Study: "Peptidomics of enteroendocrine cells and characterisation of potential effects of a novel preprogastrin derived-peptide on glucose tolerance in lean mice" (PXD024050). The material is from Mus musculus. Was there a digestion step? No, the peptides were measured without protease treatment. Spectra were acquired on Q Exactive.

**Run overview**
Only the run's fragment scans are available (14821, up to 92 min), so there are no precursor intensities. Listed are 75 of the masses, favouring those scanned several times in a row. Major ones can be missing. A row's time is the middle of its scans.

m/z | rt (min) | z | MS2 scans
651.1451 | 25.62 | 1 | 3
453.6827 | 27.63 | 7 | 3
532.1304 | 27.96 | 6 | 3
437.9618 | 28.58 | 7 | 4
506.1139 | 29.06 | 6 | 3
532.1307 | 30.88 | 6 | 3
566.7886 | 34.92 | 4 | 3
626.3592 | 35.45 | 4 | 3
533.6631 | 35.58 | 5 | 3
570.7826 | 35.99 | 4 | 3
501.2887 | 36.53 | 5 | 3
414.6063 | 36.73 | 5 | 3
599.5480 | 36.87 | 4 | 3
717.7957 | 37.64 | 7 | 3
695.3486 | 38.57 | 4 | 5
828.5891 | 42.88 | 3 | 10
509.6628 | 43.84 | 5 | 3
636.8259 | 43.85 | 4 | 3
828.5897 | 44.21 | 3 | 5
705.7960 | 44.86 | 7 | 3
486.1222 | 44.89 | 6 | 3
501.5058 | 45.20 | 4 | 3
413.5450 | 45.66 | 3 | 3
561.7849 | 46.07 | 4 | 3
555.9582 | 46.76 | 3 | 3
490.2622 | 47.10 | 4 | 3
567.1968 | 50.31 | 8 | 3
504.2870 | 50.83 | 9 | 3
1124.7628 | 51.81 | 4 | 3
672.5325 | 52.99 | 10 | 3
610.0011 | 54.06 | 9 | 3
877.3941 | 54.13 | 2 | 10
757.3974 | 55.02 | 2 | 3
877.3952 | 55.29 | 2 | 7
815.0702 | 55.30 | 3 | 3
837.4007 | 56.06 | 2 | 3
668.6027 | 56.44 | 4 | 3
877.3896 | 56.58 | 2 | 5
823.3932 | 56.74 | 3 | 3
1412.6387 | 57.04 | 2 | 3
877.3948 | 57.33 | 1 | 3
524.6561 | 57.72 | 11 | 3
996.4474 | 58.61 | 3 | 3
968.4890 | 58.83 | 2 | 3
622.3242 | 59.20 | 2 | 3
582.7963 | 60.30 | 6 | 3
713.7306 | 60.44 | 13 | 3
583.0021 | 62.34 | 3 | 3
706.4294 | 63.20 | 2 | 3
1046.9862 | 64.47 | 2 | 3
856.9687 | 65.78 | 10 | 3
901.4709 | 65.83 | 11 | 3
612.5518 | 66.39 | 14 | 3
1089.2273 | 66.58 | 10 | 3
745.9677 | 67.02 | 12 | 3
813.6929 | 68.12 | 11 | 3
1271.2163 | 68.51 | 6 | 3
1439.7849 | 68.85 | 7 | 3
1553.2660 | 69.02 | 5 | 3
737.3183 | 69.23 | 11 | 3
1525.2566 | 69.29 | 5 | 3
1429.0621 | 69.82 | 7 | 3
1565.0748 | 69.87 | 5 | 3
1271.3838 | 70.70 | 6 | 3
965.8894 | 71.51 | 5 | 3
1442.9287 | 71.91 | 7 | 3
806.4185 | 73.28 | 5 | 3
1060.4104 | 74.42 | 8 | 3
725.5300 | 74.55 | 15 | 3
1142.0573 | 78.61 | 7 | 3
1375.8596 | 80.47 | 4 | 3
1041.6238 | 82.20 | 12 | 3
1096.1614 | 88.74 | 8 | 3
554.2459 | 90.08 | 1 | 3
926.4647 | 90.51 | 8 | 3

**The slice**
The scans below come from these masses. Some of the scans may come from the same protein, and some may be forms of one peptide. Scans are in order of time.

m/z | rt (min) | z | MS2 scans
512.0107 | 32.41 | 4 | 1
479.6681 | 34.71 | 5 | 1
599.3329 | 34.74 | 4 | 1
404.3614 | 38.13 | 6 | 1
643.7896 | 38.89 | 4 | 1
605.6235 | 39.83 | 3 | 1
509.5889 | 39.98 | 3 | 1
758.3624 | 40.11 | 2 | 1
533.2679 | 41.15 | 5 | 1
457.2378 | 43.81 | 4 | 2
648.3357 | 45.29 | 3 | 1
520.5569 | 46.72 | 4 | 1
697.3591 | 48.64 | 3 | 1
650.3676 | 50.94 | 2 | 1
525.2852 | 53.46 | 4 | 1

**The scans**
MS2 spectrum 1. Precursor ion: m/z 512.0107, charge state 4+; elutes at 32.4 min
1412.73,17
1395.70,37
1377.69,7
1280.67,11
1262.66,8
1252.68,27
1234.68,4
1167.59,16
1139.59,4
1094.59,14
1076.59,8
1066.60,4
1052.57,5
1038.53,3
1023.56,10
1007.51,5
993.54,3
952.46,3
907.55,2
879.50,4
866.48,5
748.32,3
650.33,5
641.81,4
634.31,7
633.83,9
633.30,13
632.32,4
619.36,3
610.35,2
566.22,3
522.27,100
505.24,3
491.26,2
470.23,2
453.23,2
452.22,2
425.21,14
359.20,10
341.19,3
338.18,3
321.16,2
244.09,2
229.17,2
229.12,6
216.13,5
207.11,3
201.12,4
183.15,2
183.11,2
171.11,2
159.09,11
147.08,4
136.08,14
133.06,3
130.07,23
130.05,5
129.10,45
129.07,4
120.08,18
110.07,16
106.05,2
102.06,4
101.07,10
Likeliest peptide: IDSKKVAHGGTWDQPSRY
Confidence: 99%
Source protein: Aldehyde dehydrogenase, dimeric NADP-preferring (Aldh3a1, P47739)
What each peak is: 338.18 [y(2)], 425.21 [y(3)], 522.27 [y(4)], 650.33 [y(5)], 229.12 [b(2)], 879.50 [b(8)], 993.54 [b(10)], 1094.59 [b(11)], 1280.67 [b(12)], 1395.70 [b(13)], 321.16 [y(2)-NH3], 505.24 [y(4)-NH3], 632.32 [y(5)-H2O], 633.30 [y(5)-NH3], 748.32 [y(6)-NH3], 1076.59 [b(11)-H2O], 1262.66 [b(12)-H2O], 1377.69 [b(13)-H2O], 201.12 [a(2)], 1066.60 [a(11)], 1252.68 [a(12)], 171.11 [int(VA)], 216.13 [int(SK)], 244.09 [int(DQ)], 341.19 [int(PSR)], 110.07 [imm H], 136.08 [imm Y], 159.09 [imm W]

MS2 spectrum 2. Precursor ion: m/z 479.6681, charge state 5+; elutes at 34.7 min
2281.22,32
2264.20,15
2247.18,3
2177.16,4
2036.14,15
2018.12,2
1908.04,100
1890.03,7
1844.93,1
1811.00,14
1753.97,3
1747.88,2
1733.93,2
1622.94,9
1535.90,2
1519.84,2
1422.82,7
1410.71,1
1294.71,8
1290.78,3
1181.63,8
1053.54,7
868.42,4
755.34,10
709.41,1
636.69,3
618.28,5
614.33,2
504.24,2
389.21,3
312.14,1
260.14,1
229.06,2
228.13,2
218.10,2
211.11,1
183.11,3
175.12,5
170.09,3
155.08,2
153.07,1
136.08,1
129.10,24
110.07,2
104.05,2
Likeliest peptide: LNMKPGMSLKIKGKIHNDVDR
Confidence: 99%
Source protein: Galectin-2 (Lgals2, Q9CQW5)
What each peak is: 175.12 [y(1)], 389.21 [y(3)], 504.24 [y(4)], 618.28 [y(5)], 755.34 [y(6)], 868.42 [y(7)], 1053.54 [y(9)], 1181.63 [y(10)], 1422.82 [y(12)], 1535.90 [y(13)], 1622.94 [y(14)], 1753.97 [y(15)], 1811.00 [y(16)], 1908.04 [y(17)], 636.69 [y(17)^3], 2036.14 [y(18)], 2281.22 [y(20)], 228.13 [b(2)], 1890.03 [y(17)-H2O], 2018.12 [y(18)-H2O], 2264.20 [y(20)-NH3], 211.11 [b(2)-NH3], 155.08 [int(PG)], 260.14 [int(MK)], 614.33 [int(PGMSLK)], 104.05 [imm M], 110.07 [imm H]

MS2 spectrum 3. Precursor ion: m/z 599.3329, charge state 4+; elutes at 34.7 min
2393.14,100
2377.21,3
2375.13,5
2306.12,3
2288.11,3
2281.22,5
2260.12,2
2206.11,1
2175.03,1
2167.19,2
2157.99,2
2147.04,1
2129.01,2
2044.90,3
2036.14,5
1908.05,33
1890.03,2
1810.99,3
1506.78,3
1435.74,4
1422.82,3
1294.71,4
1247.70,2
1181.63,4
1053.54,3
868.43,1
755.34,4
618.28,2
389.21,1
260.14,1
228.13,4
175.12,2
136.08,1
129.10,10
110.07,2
Same neutral mass as scan 2, in a different charge state and at about the same time. Recurring here: that scan's y(7), y(9), y(10), y(12), y(16), y(17), y(18) and y(20).
Likeliest peptide: LNMKPGMSLKIKGKIHNDVDR
Confidence: 99%
Source protein: Galectin-2 (Lgals2, Q9CQW5)
What each peak is: 175.12 [y(1)], 389.21 [y(3)], 618.28 [y(5)], 755.34 [y(6)], 868.43 [y(7)], 1053.54 [y(9)], 1181.63 [y(10)], 1294.71 [y(11)], 1422.82 [y(12)], 1810.99 [y(16)], 1908.05 [y(17)], 2036.14 [y(18)], 2167.19 [y(19)], 2281.22 [y(20)], 228.13 [b(2)], 1890.03 [y(17)-H2O], 110.07 [imm H]

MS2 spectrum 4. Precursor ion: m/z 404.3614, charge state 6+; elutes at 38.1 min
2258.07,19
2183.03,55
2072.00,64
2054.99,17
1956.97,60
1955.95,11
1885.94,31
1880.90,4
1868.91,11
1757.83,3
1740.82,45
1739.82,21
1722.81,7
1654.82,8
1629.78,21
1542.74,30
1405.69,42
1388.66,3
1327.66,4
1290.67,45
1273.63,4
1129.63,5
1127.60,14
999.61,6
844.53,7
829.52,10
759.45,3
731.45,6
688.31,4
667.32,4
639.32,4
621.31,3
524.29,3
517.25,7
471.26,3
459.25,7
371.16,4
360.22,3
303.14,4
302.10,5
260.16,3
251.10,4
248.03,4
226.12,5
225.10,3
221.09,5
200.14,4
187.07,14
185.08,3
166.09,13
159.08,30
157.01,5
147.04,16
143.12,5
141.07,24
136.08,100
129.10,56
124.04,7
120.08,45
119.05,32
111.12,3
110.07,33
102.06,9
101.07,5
Likeliest peptide: YGEDAKQSHDYGRIINDRHF
Confidence: 99%
Source protein: Aldehyde dehydrogenase, dimeric NADP-preferring (Aldh3a1, P47739)
What each peak is: 166.09 [y(1)], 303.14 [y(2)], 459.25 [y(3)], 688.31 [y(5)], 1127.60 [y(9)], 1290.67 [y(10)], 1405.69 [y(11)], 1542.74 [y(12)], 1629.78 [y(13)], 1885.94 [y(15)], 1956.97 [y(16)], 2072.00 [y(17)], 2258.07 [y(19)], 221.09 [b(2)], 1273.63 [y(10)-NH3], 1388.66 [y(11)-NH3], 1739.82 [y(14)-H2O], 1740.82 [y(14)-NH3], 1868.91 [y(15)-NH3], 2054.99 [y(17)-NH3], 2183.03 [y(18)-H2O], 159.08 [int(GE-CO)], 187.07 [int(GE)], 200.14 [int(AK)], 225.10 [int(SH)], 302.10 [int(GED)], 101.07 [imm Q], 102.06 [imm E], 110.07 [imm H], 120.08 [imm F], 136.08 [imm Y]

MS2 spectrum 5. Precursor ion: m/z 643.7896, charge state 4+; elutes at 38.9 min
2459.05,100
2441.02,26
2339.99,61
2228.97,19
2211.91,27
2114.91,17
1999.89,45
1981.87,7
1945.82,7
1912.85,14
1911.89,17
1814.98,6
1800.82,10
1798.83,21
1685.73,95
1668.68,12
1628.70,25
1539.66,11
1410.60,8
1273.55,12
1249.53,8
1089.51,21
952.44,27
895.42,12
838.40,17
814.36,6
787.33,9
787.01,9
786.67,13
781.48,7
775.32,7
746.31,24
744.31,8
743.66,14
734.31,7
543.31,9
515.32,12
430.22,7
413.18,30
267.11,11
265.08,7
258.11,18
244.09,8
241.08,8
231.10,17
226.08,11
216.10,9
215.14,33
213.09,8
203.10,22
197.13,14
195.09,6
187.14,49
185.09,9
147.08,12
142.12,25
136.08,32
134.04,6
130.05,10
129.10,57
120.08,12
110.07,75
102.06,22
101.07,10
Likeliest peptide: ITENDSNIGHELC[Carbamidomethyl]HGGPSQIHEQ
Confidence: 99%
Source protein: Protein POF1B (Pof1b, Q8K4L4)
What each peak is: 147.08 [y(1)], 413.18 [y(3)], 838.40 [y(7)], 895.42 [y(8)], 952.44 [y(9)], 1089.51 [y(10)], 1249.53 [y(11)], 1628.70 [y(14)], 1685.73 [y(15)], 1798.83 [y(16)], 1912.85 [y(17)], 1999.89 [y(18)], 2114.91 [y(19)], 2228.97 [y(20)], 743.66 [y(20)^3], 786.67 [y(21)^3], 2459.05 [y(22)], 215.14 [b(2)], 130.05 [y(1)-NH3], 258.11 [y(2)-H2O], 1981.87 [y(18)-H2O], 2211.91 [y(20)-NH3], 2339.99 [y(21)-H2O], 2441.02 [y(22)-H2O], 197.13 [b(2)-H2O], 187.14 [a(2)], 185.09 [int(PS)], 195.09 [int(GH)], 203.10 [int(TE-CO)], 213.09 [int(TE-H2O)], 216.10 [int(SQ)], 226.08 [int(EN-H2O)], 231.10 [int(TE)], 244.09 [int(EN)], 267.11 [int(HE)], 102.06 [imm E], 110.07 [imm H]

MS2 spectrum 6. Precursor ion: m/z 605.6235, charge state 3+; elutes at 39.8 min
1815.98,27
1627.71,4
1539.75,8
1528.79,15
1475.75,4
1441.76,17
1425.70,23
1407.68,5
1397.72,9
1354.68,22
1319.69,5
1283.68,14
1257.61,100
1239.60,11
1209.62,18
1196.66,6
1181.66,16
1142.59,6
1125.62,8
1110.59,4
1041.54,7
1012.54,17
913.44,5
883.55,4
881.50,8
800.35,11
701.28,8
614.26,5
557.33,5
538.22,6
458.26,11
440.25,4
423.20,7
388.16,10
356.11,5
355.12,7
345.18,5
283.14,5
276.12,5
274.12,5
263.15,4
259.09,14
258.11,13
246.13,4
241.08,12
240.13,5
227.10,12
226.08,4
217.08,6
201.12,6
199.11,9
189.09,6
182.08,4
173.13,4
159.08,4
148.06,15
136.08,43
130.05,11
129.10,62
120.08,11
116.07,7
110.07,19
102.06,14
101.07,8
Likeliest peptide: SEKIVYGHLDDPANQE
Confidence: 99%
Source protein: Aconitate hydratase, mitochondrial (Aco2, Q99KI0)
What each peak is: 148.06 [y(1)], 276.12 [y(2)], 217.08 [b(2)], 345.18 [b(3)], 458.26 [b(4)], 557.33 [b(5)], 1142.59 [b(10)], 1257.61 [b(11)], 1354.68 [b(12)], 1425.70 [b(13)], 1539.75 [b(14)], 130.05 [y(1)-H2O], 258.11 [y(2)-H2O], 259.09 [y(2)-NH3], 440.25 [b(4)-H2O], 1239.60 [b(11)-H2O], 1407.68 [b(13)-H2O], 189.09 [a(2)], 283.14 [int(PAN)], 423.20 [int(GHLD)], 102.06 [imm E], 110.07 [imm H], 136.08 [imm Y]

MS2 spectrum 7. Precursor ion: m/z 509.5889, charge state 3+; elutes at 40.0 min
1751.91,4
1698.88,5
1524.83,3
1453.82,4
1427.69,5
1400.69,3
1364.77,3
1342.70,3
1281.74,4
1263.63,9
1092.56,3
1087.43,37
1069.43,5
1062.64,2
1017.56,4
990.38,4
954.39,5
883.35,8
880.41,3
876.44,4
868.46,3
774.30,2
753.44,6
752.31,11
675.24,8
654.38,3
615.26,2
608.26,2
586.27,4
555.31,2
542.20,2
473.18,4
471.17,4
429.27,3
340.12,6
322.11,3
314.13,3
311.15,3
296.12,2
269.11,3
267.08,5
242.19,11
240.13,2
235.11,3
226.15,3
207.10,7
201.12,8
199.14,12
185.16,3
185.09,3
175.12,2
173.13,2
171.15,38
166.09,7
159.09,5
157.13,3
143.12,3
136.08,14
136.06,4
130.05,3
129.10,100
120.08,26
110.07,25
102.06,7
Likeliest peptide: VVLKPSEVSDHMAD
Confidence: 99%
Source protein: Aldehyde dehydrogenase, dimeric NADP-preferring (Aldh3a1, P47739)
What each peak is: 473.18 [y(4)], 675.24 [y(6)], 774.30 [y(7)], 990.38 [y(9)], 1087.43 [y(10)], 608.26 [y(11)^2], 1427.69 [y(13)], 199.14 [b(2)], 753.44 [b(7)], 1069.43 [y(10)-H2O], 171.15 [a(2)], 296.12 [int(PSE-H2O)], 314.13 [int(PSE)], 322.11 [int(SDH-H2O)], 340.12 [int(SDH)], 471.17 [int(SDHM)], 615.26 [int(PSEVSD)], 102.06 [imm E], 110.07 [imm H]

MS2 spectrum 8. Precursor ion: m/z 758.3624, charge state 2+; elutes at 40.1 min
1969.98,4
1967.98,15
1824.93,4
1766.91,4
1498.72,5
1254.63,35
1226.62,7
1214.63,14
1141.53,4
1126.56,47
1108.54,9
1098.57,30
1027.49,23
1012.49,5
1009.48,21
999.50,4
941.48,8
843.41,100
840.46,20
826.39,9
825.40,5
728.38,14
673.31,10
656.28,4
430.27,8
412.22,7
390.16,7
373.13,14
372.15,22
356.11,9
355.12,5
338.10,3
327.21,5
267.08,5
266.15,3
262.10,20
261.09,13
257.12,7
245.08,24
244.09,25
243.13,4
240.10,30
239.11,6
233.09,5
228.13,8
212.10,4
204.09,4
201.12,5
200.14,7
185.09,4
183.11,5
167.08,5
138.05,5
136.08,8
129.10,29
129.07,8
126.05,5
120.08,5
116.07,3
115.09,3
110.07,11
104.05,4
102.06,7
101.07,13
Likeliest peptide: IGRTWNDPSVQQD
Confidence: 99%
Source protein: Endoplasmic reticulum chaperone BiP (Hspa5, P20029)
What each peak is: 262.10 [y(2)], 390.16 [y(3)], 673.31 [y(6)], 327.21 [b(3)], 728.38 [b(6)], 843.41 [b(7)], 1027.49 [b(9)], 1126.56 [b(10)], 1254.63 [b(11)], 244.09 [y(2)-H2O], 245.08 [y(2)-NH3], 372.15 [y(3)-H2O], 373.13 [y(3)-NH3], 656.28 [y(6)-NH3], 825.40 [b(7)-H2O], 826.39 [b(7)-NH3], 1009.48 [b(9)-H2O], 1108.54 [b(10)-H2O], 999.50 [a(9)], 1098.57 [a(10)], 1226.62 [a(11)], 167.08 [int(PS-H2O)], 185.09 [int(PS)], 200.14 [int(VQ-CO)], 228.13 [int(VQ)], 257.12 [int(QQ)], 412.22 [int(PSVQ)], 101.07 [imm Q]

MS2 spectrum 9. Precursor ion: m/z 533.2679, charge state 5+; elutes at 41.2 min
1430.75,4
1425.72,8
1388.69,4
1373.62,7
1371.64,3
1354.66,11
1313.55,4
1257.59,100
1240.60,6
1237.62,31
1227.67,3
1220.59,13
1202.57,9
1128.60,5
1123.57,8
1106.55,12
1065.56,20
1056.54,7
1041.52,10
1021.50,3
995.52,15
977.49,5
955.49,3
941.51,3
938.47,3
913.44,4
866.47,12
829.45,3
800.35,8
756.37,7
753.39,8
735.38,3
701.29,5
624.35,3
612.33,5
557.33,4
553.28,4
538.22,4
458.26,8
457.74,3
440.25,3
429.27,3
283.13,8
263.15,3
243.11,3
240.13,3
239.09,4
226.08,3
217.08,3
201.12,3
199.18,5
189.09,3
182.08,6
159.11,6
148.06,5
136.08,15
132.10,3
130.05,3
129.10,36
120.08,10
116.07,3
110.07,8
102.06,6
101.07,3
Compared with scan 6, the neutral mass is about 847.45 Da heavier. The peaks in common include scan 6's b(2), b(4), b(5) and b(12). Moved by the same mass: that scan's y(1) to 995.52 (y(8) here), y(2) to 1123.57 (y(9) here).
Likeliest peptide: SEKIVYGHLDDPANQEIERGKTY
Confidence: 99%
Source protein: Aconitate hydratase, mitochondrial (Aco2, Q99KI0)
What each peak is: 182.08 [y(1)], 283.13 [y(2)], 624.35 [y(5)], 753.39 [y(6)], 866.47 [y(7)], 995.52 [y(8)], 1123.57 [y(9)], 1237.62 [y(10)], 217.08 [b(2)], 458.26 [b(4)], 557.33 [b(5)], 457.74 [b(8)^2], 1354.66 [b(12)], 735.38 [y(6)-H2O], 1106.55 [y(9)-NH3], 553.28 [y(9)-H2O^2], 1220.59 [y(10)-NH3], 1388.69 [y(12)-NH3], 440.25 [b(4)-H2O], 189.09 [a(2)], 243.11 [int(NQ)], 102.06 [imm E], 110.07 [imm H], 136.08 [imm Y]

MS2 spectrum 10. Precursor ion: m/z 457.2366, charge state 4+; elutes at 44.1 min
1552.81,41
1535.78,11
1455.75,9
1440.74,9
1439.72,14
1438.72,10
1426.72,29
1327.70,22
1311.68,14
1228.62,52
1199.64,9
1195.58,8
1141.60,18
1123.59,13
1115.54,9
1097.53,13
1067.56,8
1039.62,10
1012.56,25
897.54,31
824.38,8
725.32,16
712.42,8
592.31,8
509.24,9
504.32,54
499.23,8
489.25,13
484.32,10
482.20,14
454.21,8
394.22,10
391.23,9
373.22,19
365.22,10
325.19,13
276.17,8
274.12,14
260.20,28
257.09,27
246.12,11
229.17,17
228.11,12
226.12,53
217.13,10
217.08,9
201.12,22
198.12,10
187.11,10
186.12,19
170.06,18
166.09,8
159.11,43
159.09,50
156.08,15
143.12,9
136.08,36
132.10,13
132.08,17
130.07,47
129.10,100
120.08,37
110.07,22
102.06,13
Likeliest peptide: WSPQVSEDGKAHPFKI
Confidence: 99%
Source protein: PDZ and LIM domain protein 3 (Pdlim3, O70209)
What each peak is: 132.10 [y(1)], 260.20 [y(2)], 504.32 [y(4)], 712.42 [y(6)], 897.54 [y(8)], 1012.56 [y(9)], 1141.60 [y(10)], 1228.62 [y(11)], 1327.70 [y(12)], 1455.75 [y(13)], 1552.81 [y(14)], 274.12 [b(2)], 499.23 [b(4)], 1123.59 [y(10)-H2O], 1438.72 [y(13)-NH3], 1535.78 [y(14)-NH3], 482.20 [b(4)-NH3], 246.12 [a(2)], 325.19 [int(PQV)], 373.22 [int(PFK)], 394.22 [int(GKAH)], 102.06 [imm E], 110.07 [imm H], 120.08 [imm F], 159.09 [imm W], 1439.72 [y(13)-NH3 13C]

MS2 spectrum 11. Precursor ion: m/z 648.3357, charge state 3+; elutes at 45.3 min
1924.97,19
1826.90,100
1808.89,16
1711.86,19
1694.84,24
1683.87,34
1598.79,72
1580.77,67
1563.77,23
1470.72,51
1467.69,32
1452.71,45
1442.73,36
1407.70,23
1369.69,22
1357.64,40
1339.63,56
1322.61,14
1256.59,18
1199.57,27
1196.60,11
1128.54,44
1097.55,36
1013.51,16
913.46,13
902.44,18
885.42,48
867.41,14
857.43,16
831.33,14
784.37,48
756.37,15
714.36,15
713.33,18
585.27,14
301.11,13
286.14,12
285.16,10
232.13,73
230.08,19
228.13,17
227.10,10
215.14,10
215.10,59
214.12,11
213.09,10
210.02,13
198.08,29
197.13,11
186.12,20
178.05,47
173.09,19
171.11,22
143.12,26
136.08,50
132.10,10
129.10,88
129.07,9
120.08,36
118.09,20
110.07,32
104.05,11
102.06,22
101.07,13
Likeliest peptide: NDAQRQATKDAGTIAGLNV
Confidence: 99%
Source protein: Endoplasmic reticulum chaperone BiP (Hspa5, P20029)
What each peak is: 118.09 [y(1)], 232.13 [y(2)], 230.08 [b(2)], 301.11 [b(3)], 585.27 [b(5)], 713.33 [b(6)], 784.37 [b(7)], 885.42 [b(8)], 1013.51 [b(9)], 1128.54 [b(10)], 1199.57 [b(11)], 1256.59 [b(12)], 1357.64 [b(13)], 1470.72 [b(14)], 1598.79 [b(16)], 1711.86 [b(17)], 913.46 [b(18)^2], 214.12 [y(2)-H2O], 215.10 [y(2)-NH3], 867.41 [b(8)-H2O], 1339.63 [b(13)-H2O], 1452.71 [b(14)-H2O], 1580.77 [b(16)-H2O], 1694.84 [b(17)-NH3], 1808.89 [b(18)-NH3], 756.37 [a(7)], 1442.73 [a(14)], 1683.87 [a(17)], 129.07 [int(AG)], 143.12 [int(GL-CO)], 171.11 [int(GL)], 173.09 [int(AT)], 228.13 [int(LN)], 285.16 [int(GLN)], 101.07 [imm Q]

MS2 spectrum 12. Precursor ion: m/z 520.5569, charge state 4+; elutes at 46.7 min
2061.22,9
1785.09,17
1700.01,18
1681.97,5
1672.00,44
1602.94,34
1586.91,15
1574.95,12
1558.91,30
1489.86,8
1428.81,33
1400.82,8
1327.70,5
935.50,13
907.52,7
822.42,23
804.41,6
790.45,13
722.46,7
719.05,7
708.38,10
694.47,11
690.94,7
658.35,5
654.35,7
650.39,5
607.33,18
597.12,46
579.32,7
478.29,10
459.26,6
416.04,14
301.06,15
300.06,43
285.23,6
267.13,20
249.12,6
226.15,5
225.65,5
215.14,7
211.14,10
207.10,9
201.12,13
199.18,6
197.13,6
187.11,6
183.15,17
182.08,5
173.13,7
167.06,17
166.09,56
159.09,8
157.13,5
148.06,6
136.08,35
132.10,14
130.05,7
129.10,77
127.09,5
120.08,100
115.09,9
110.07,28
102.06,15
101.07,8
Likeliest peptide: ARIHETNLKKQGLLPLTF
Confidence: 99%
Source protein: Aconitate hydratase, mitochondrial (Aco2, Q99KI0)
What each peak is: 166.09 [y(1)], 267.13 [y(2)], 478.29 [b(4)], 607.33 [b(5)], 708.38 [b(6)], 822.42 [b(7)], 935.50 [b(8)], 1489.86 [b(13)], 1602.94 [b(14)], 1700.01 [b(15)], 249.12 [y(2)-H2O], 459.26 [y(4)-H2O], 804.41 [b(7)-H2O], 1681.97 [b(15)-H2O], 1574.95 [a(14)], 1672.00 [a(15)], 101.07 [imm Q], 102.06 [imm E], 110.07 [imm H], 120.08 [imm F]

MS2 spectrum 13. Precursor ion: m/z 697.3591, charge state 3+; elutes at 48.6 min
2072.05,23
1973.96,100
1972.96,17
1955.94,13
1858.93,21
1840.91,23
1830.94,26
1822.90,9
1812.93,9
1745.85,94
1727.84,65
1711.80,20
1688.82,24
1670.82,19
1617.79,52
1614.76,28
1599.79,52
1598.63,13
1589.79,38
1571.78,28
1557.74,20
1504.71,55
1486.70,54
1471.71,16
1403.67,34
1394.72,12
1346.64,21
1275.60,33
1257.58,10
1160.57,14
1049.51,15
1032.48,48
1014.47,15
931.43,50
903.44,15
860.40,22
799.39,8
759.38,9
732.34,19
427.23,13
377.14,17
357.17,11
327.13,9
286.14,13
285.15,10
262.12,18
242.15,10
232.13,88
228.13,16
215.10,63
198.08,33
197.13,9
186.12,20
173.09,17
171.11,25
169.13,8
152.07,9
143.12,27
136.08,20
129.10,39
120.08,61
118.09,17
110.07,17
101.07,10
Against scan 11, the neutral mass is about 147.07 Da heavier. Shared peaks include scan 11's y(1) and y(2). Shifted by that mass: scan 11's b(2) to 377.14 (b(3) here), b(5) to 732.34 (b(6) here), b(6) to 860.40 (b(7) here), b(7) to 931.43 (b(8) here), b(8) to 1032.48 (b(9) here).
Likeliest peptide: FNDAQRQATKDAGTIAGLNV
Confidence: 99%
Source protein: Endoplasmic reticulum chaperone BiP (Hspa5, P20029)
What each peak is: 118.09 [y(1)], 232.13 [y(2)], 262.12 [b(2)], 377.14 [b(3)], 732.34 [b(6)], 860.40 [b(7)], 931.43 [b(8)], 1032.48 [b(9)], 1160.57 [b(10)], 1275.60 [b(11)], 1346.64 [b(12)], 1403.67 [b(13)], 1504.71 [b(14)], 1617.79 [b(15)], 1688.82 [b(16)], 1745.85 [b(17)], 1858.93 [b(18)], 1972.96 [b(19)], 215.10 [y(2)-NH3], 1014.47 [b(9)-H2O], 1486.70 [b(14)-H2O], 1599.79 [b(15)-H2O], 1670.82 [b(16)-H2O], 1727.84 [b(17)-H2O], 1840.91 [b(18)-H2O], 1955.94 [b(19)-NH3], 903.44 [a(8)], 1589.79 [a(15)], 1830.94 [a(18)], 143.12 [int(GL-CO)], 171.11 [int(GL)], 173.09 [int(AT)], 228.13 [int(LN)], 242.15 [int(IAG)], 285.15 [int(GLN)], 101.07 [imm Q], 120.08 [imm F]

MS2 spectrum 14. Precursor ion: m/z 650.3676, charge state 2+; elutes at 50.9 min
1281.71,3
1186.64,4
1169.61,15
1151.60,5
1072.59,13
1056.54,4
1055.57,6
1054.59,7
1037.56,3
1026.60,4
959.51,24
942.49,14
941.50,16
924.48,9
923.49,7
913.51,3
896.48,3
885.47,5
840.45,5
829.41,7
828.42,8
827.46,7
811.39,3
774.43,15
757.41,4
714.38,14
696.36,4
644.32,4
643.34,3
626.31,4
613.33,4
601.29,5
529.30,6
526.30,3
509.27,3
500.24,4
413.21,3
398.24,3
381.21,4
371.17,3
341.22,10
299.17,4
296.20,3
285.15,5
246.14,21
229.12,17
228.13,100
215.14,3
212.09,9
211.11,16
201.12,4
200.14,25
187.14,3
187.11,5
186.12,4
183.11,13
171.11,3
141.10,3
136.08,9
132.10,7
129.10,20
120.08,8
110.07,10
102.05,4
Likeliest peptide: INLGQGKETLNL
Confidence: 99%
Source protein: Galectin-2 (Lgals2, Q9CQW5)
What each peak is: 132.10 [y(1)], 246.14 [y(2)], 774.43 [y(7)], 959.51 [y(9)], 1072.59 [y(10)], 1186.64 [y(11)], 228.13 [b(2)], 341.22 [b(3)], 398.24 [b(4)], 526.30 [b(5)], 840.45 [b(8)], 941.50 [b(9)], 1054.59 [b(10)], 229.12 [y(2)-NH3], 757.41 [y(7)-NH3], 885.47 [y(8)-NH3], 942.49 [y(9)-NH3], 1055.57 [y(10)-NH3], 1169.61 [y(11)-NH3], 211.11 [b(2)-NH3], 381.21 [b(4)-NH3], 509.27 [b(5)-NH3], 923.49 [b(9)-H2O], 924.48 [b(9)-NH3], 1037.56 [b(10)-NH3], 1151.60 [b(11)-NH3], 200.14 [a(2)], 913.51 [a(9)], 1026.60 [a(10)], 171.11 [int(LG)], 186.12 [int(GK)], 187.14 [int(TL-CO)], 215.14 [int(TL)], 285.15 [int(NLG)], 299.17 [int(LGQ)], 413.21 [int(NLGQ)], 102.05 [imm E]

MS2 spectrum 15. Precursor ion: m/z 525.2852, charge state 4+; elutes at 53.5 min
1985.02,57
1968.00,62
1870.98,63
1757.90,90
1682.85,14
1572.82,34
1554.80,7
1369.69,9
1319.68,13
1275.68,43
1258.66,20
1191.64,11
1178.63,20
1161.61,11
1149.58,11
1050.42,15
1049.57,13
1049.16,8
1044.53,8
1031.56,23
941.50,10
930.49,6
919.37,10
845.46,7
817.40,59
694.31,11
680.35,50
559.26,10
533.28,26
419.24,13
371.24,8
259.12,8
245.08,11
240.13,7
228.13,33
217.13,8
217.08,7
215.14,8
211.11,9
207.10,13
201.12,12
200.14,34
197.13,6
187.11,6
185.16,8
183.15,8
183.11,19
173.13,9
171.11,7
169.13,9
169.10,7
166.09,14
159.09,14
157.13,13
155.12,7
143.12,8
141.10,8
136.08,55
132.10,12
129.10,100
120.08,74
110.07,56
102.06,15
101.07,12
Against scan 14, the neutral mass is about 798.39 Da heavier. Shared peaks include that scan's b(2) and b(9). Shifted by that mass: that scan's y(1) to 930.49 (y(7) here), y(2) to 1044.53 (y(8) here), y(7) to 1572.82 (y(13) here), y(9) to 1757.90 (y(15) here), y(10) to 1870.98 (y(16) here).
Likeliest peptide: INLGQGKETLNLHFNPRF
Confidence: 99%
Source protein: Galectin-2 (Lgals2, Q9CQW5)
What each peak is: 166.09 [y(1)], 419.24 [y(3)], 533.28 [y(4)], 680.35 [y(5)], 817.40 [y(6)], 930.49 [y(7)], 1044.53 [y(8)], 1258.66 [y(10)], 1572.82 [y(13)], 1757.90 [y(15)], 1870.98 [y(16)], 1985.02 [y(17)], 228.13 [b(2)], 941.50 [b(9)], 1369.69 [y(11)-H2O], 1554.80 [y(13)-H2O], 1968.00 [y(17)-NH3], 211.11 [b(2)-NH3], 200.14 [a(2)], 143.12 [int(LG-CO)], 171.11 [int(LG)], 197.13 [int(TL-H2O)], 215.14 [int(TL)], 102.06 [imm E], 110.07 [imm H], 120.08 [imm F]

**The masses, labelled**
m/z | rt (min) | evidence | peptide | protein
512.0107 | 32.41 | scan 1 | IDSKKVAHGGTWDQPSRY | Aldh3a1
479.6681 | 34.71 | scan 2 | LNMKPGMSLKIKGKIHNDVDR | Lgals2
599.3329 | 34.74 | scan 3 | LNMKPGMSLKIKGKIHNDVDR | Lgals2
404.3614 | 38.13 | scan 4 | YGEDAKQSHDYGRIINDRHF | Aldh3a1
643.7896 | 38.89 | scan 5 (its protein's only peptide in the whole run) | ITENDSNIGHELC[Carbamidomethyl]HGGPSQIHEQ | Pof1b (rests on one peptide)
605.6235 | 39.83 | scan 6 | SEKIVYGHLDDPANQE | Aco2
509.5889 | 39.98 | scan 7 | VVLKPSEVSDHMAD | Aldh3a1
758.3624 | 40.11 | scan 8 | IGRTWNDPSVQQD | Hspa5
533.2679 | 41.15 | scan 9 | SEKIVYGHLDDPANQEIERGKTY | Aco2
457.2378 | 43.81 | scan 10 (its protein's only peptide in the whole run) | WSPQVSEDGKAHPFKI | Pdlim3 (rests on one peptide)
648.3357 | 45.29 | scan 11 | NDAQRQATKDAGTIAGLNV | Hspa5
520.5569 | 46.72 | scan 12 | ARIHETNLKKQGLLPLTF | Aco2
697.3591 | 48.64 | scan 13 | FNDAQRQATKDAGTIAGLNV | Hspa5
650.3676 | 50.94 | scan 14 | INLGQGKETLNL | Lgals2
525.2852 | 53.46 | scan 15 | INLGQGKETLNLHFNPRF | Lgals2

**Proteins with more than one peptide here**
- Scans 1, 4 and 7: 3 peptides of Aldehyde dehydrogenase, dimeric NADP-preferring (Aldh3a1, P47739). These scans cover residues 135-148, 272-291 and 298-315 of its 453 residues.
- Scans 2, 3, 14 and 15: 3 peptides of Galectin-2 (Lgals2, Q9CQW5). These scans cover residues 10-30 and 33-50 of its 130 residues.
- Scans 6, 9 and 12: 3 peptides of Aconitate hydratase, mitochondrial (Aco2, Q99KI0). These scans cover residues 66-88 and 692-709 of its 780 residues.
- Scans 8, 11 and 13: 3 peptides of Endoplasmic reticulum chaperone BiP (Hspa5, P20029). These scans cover residues 100-112 and 177-196 of its 655 residues.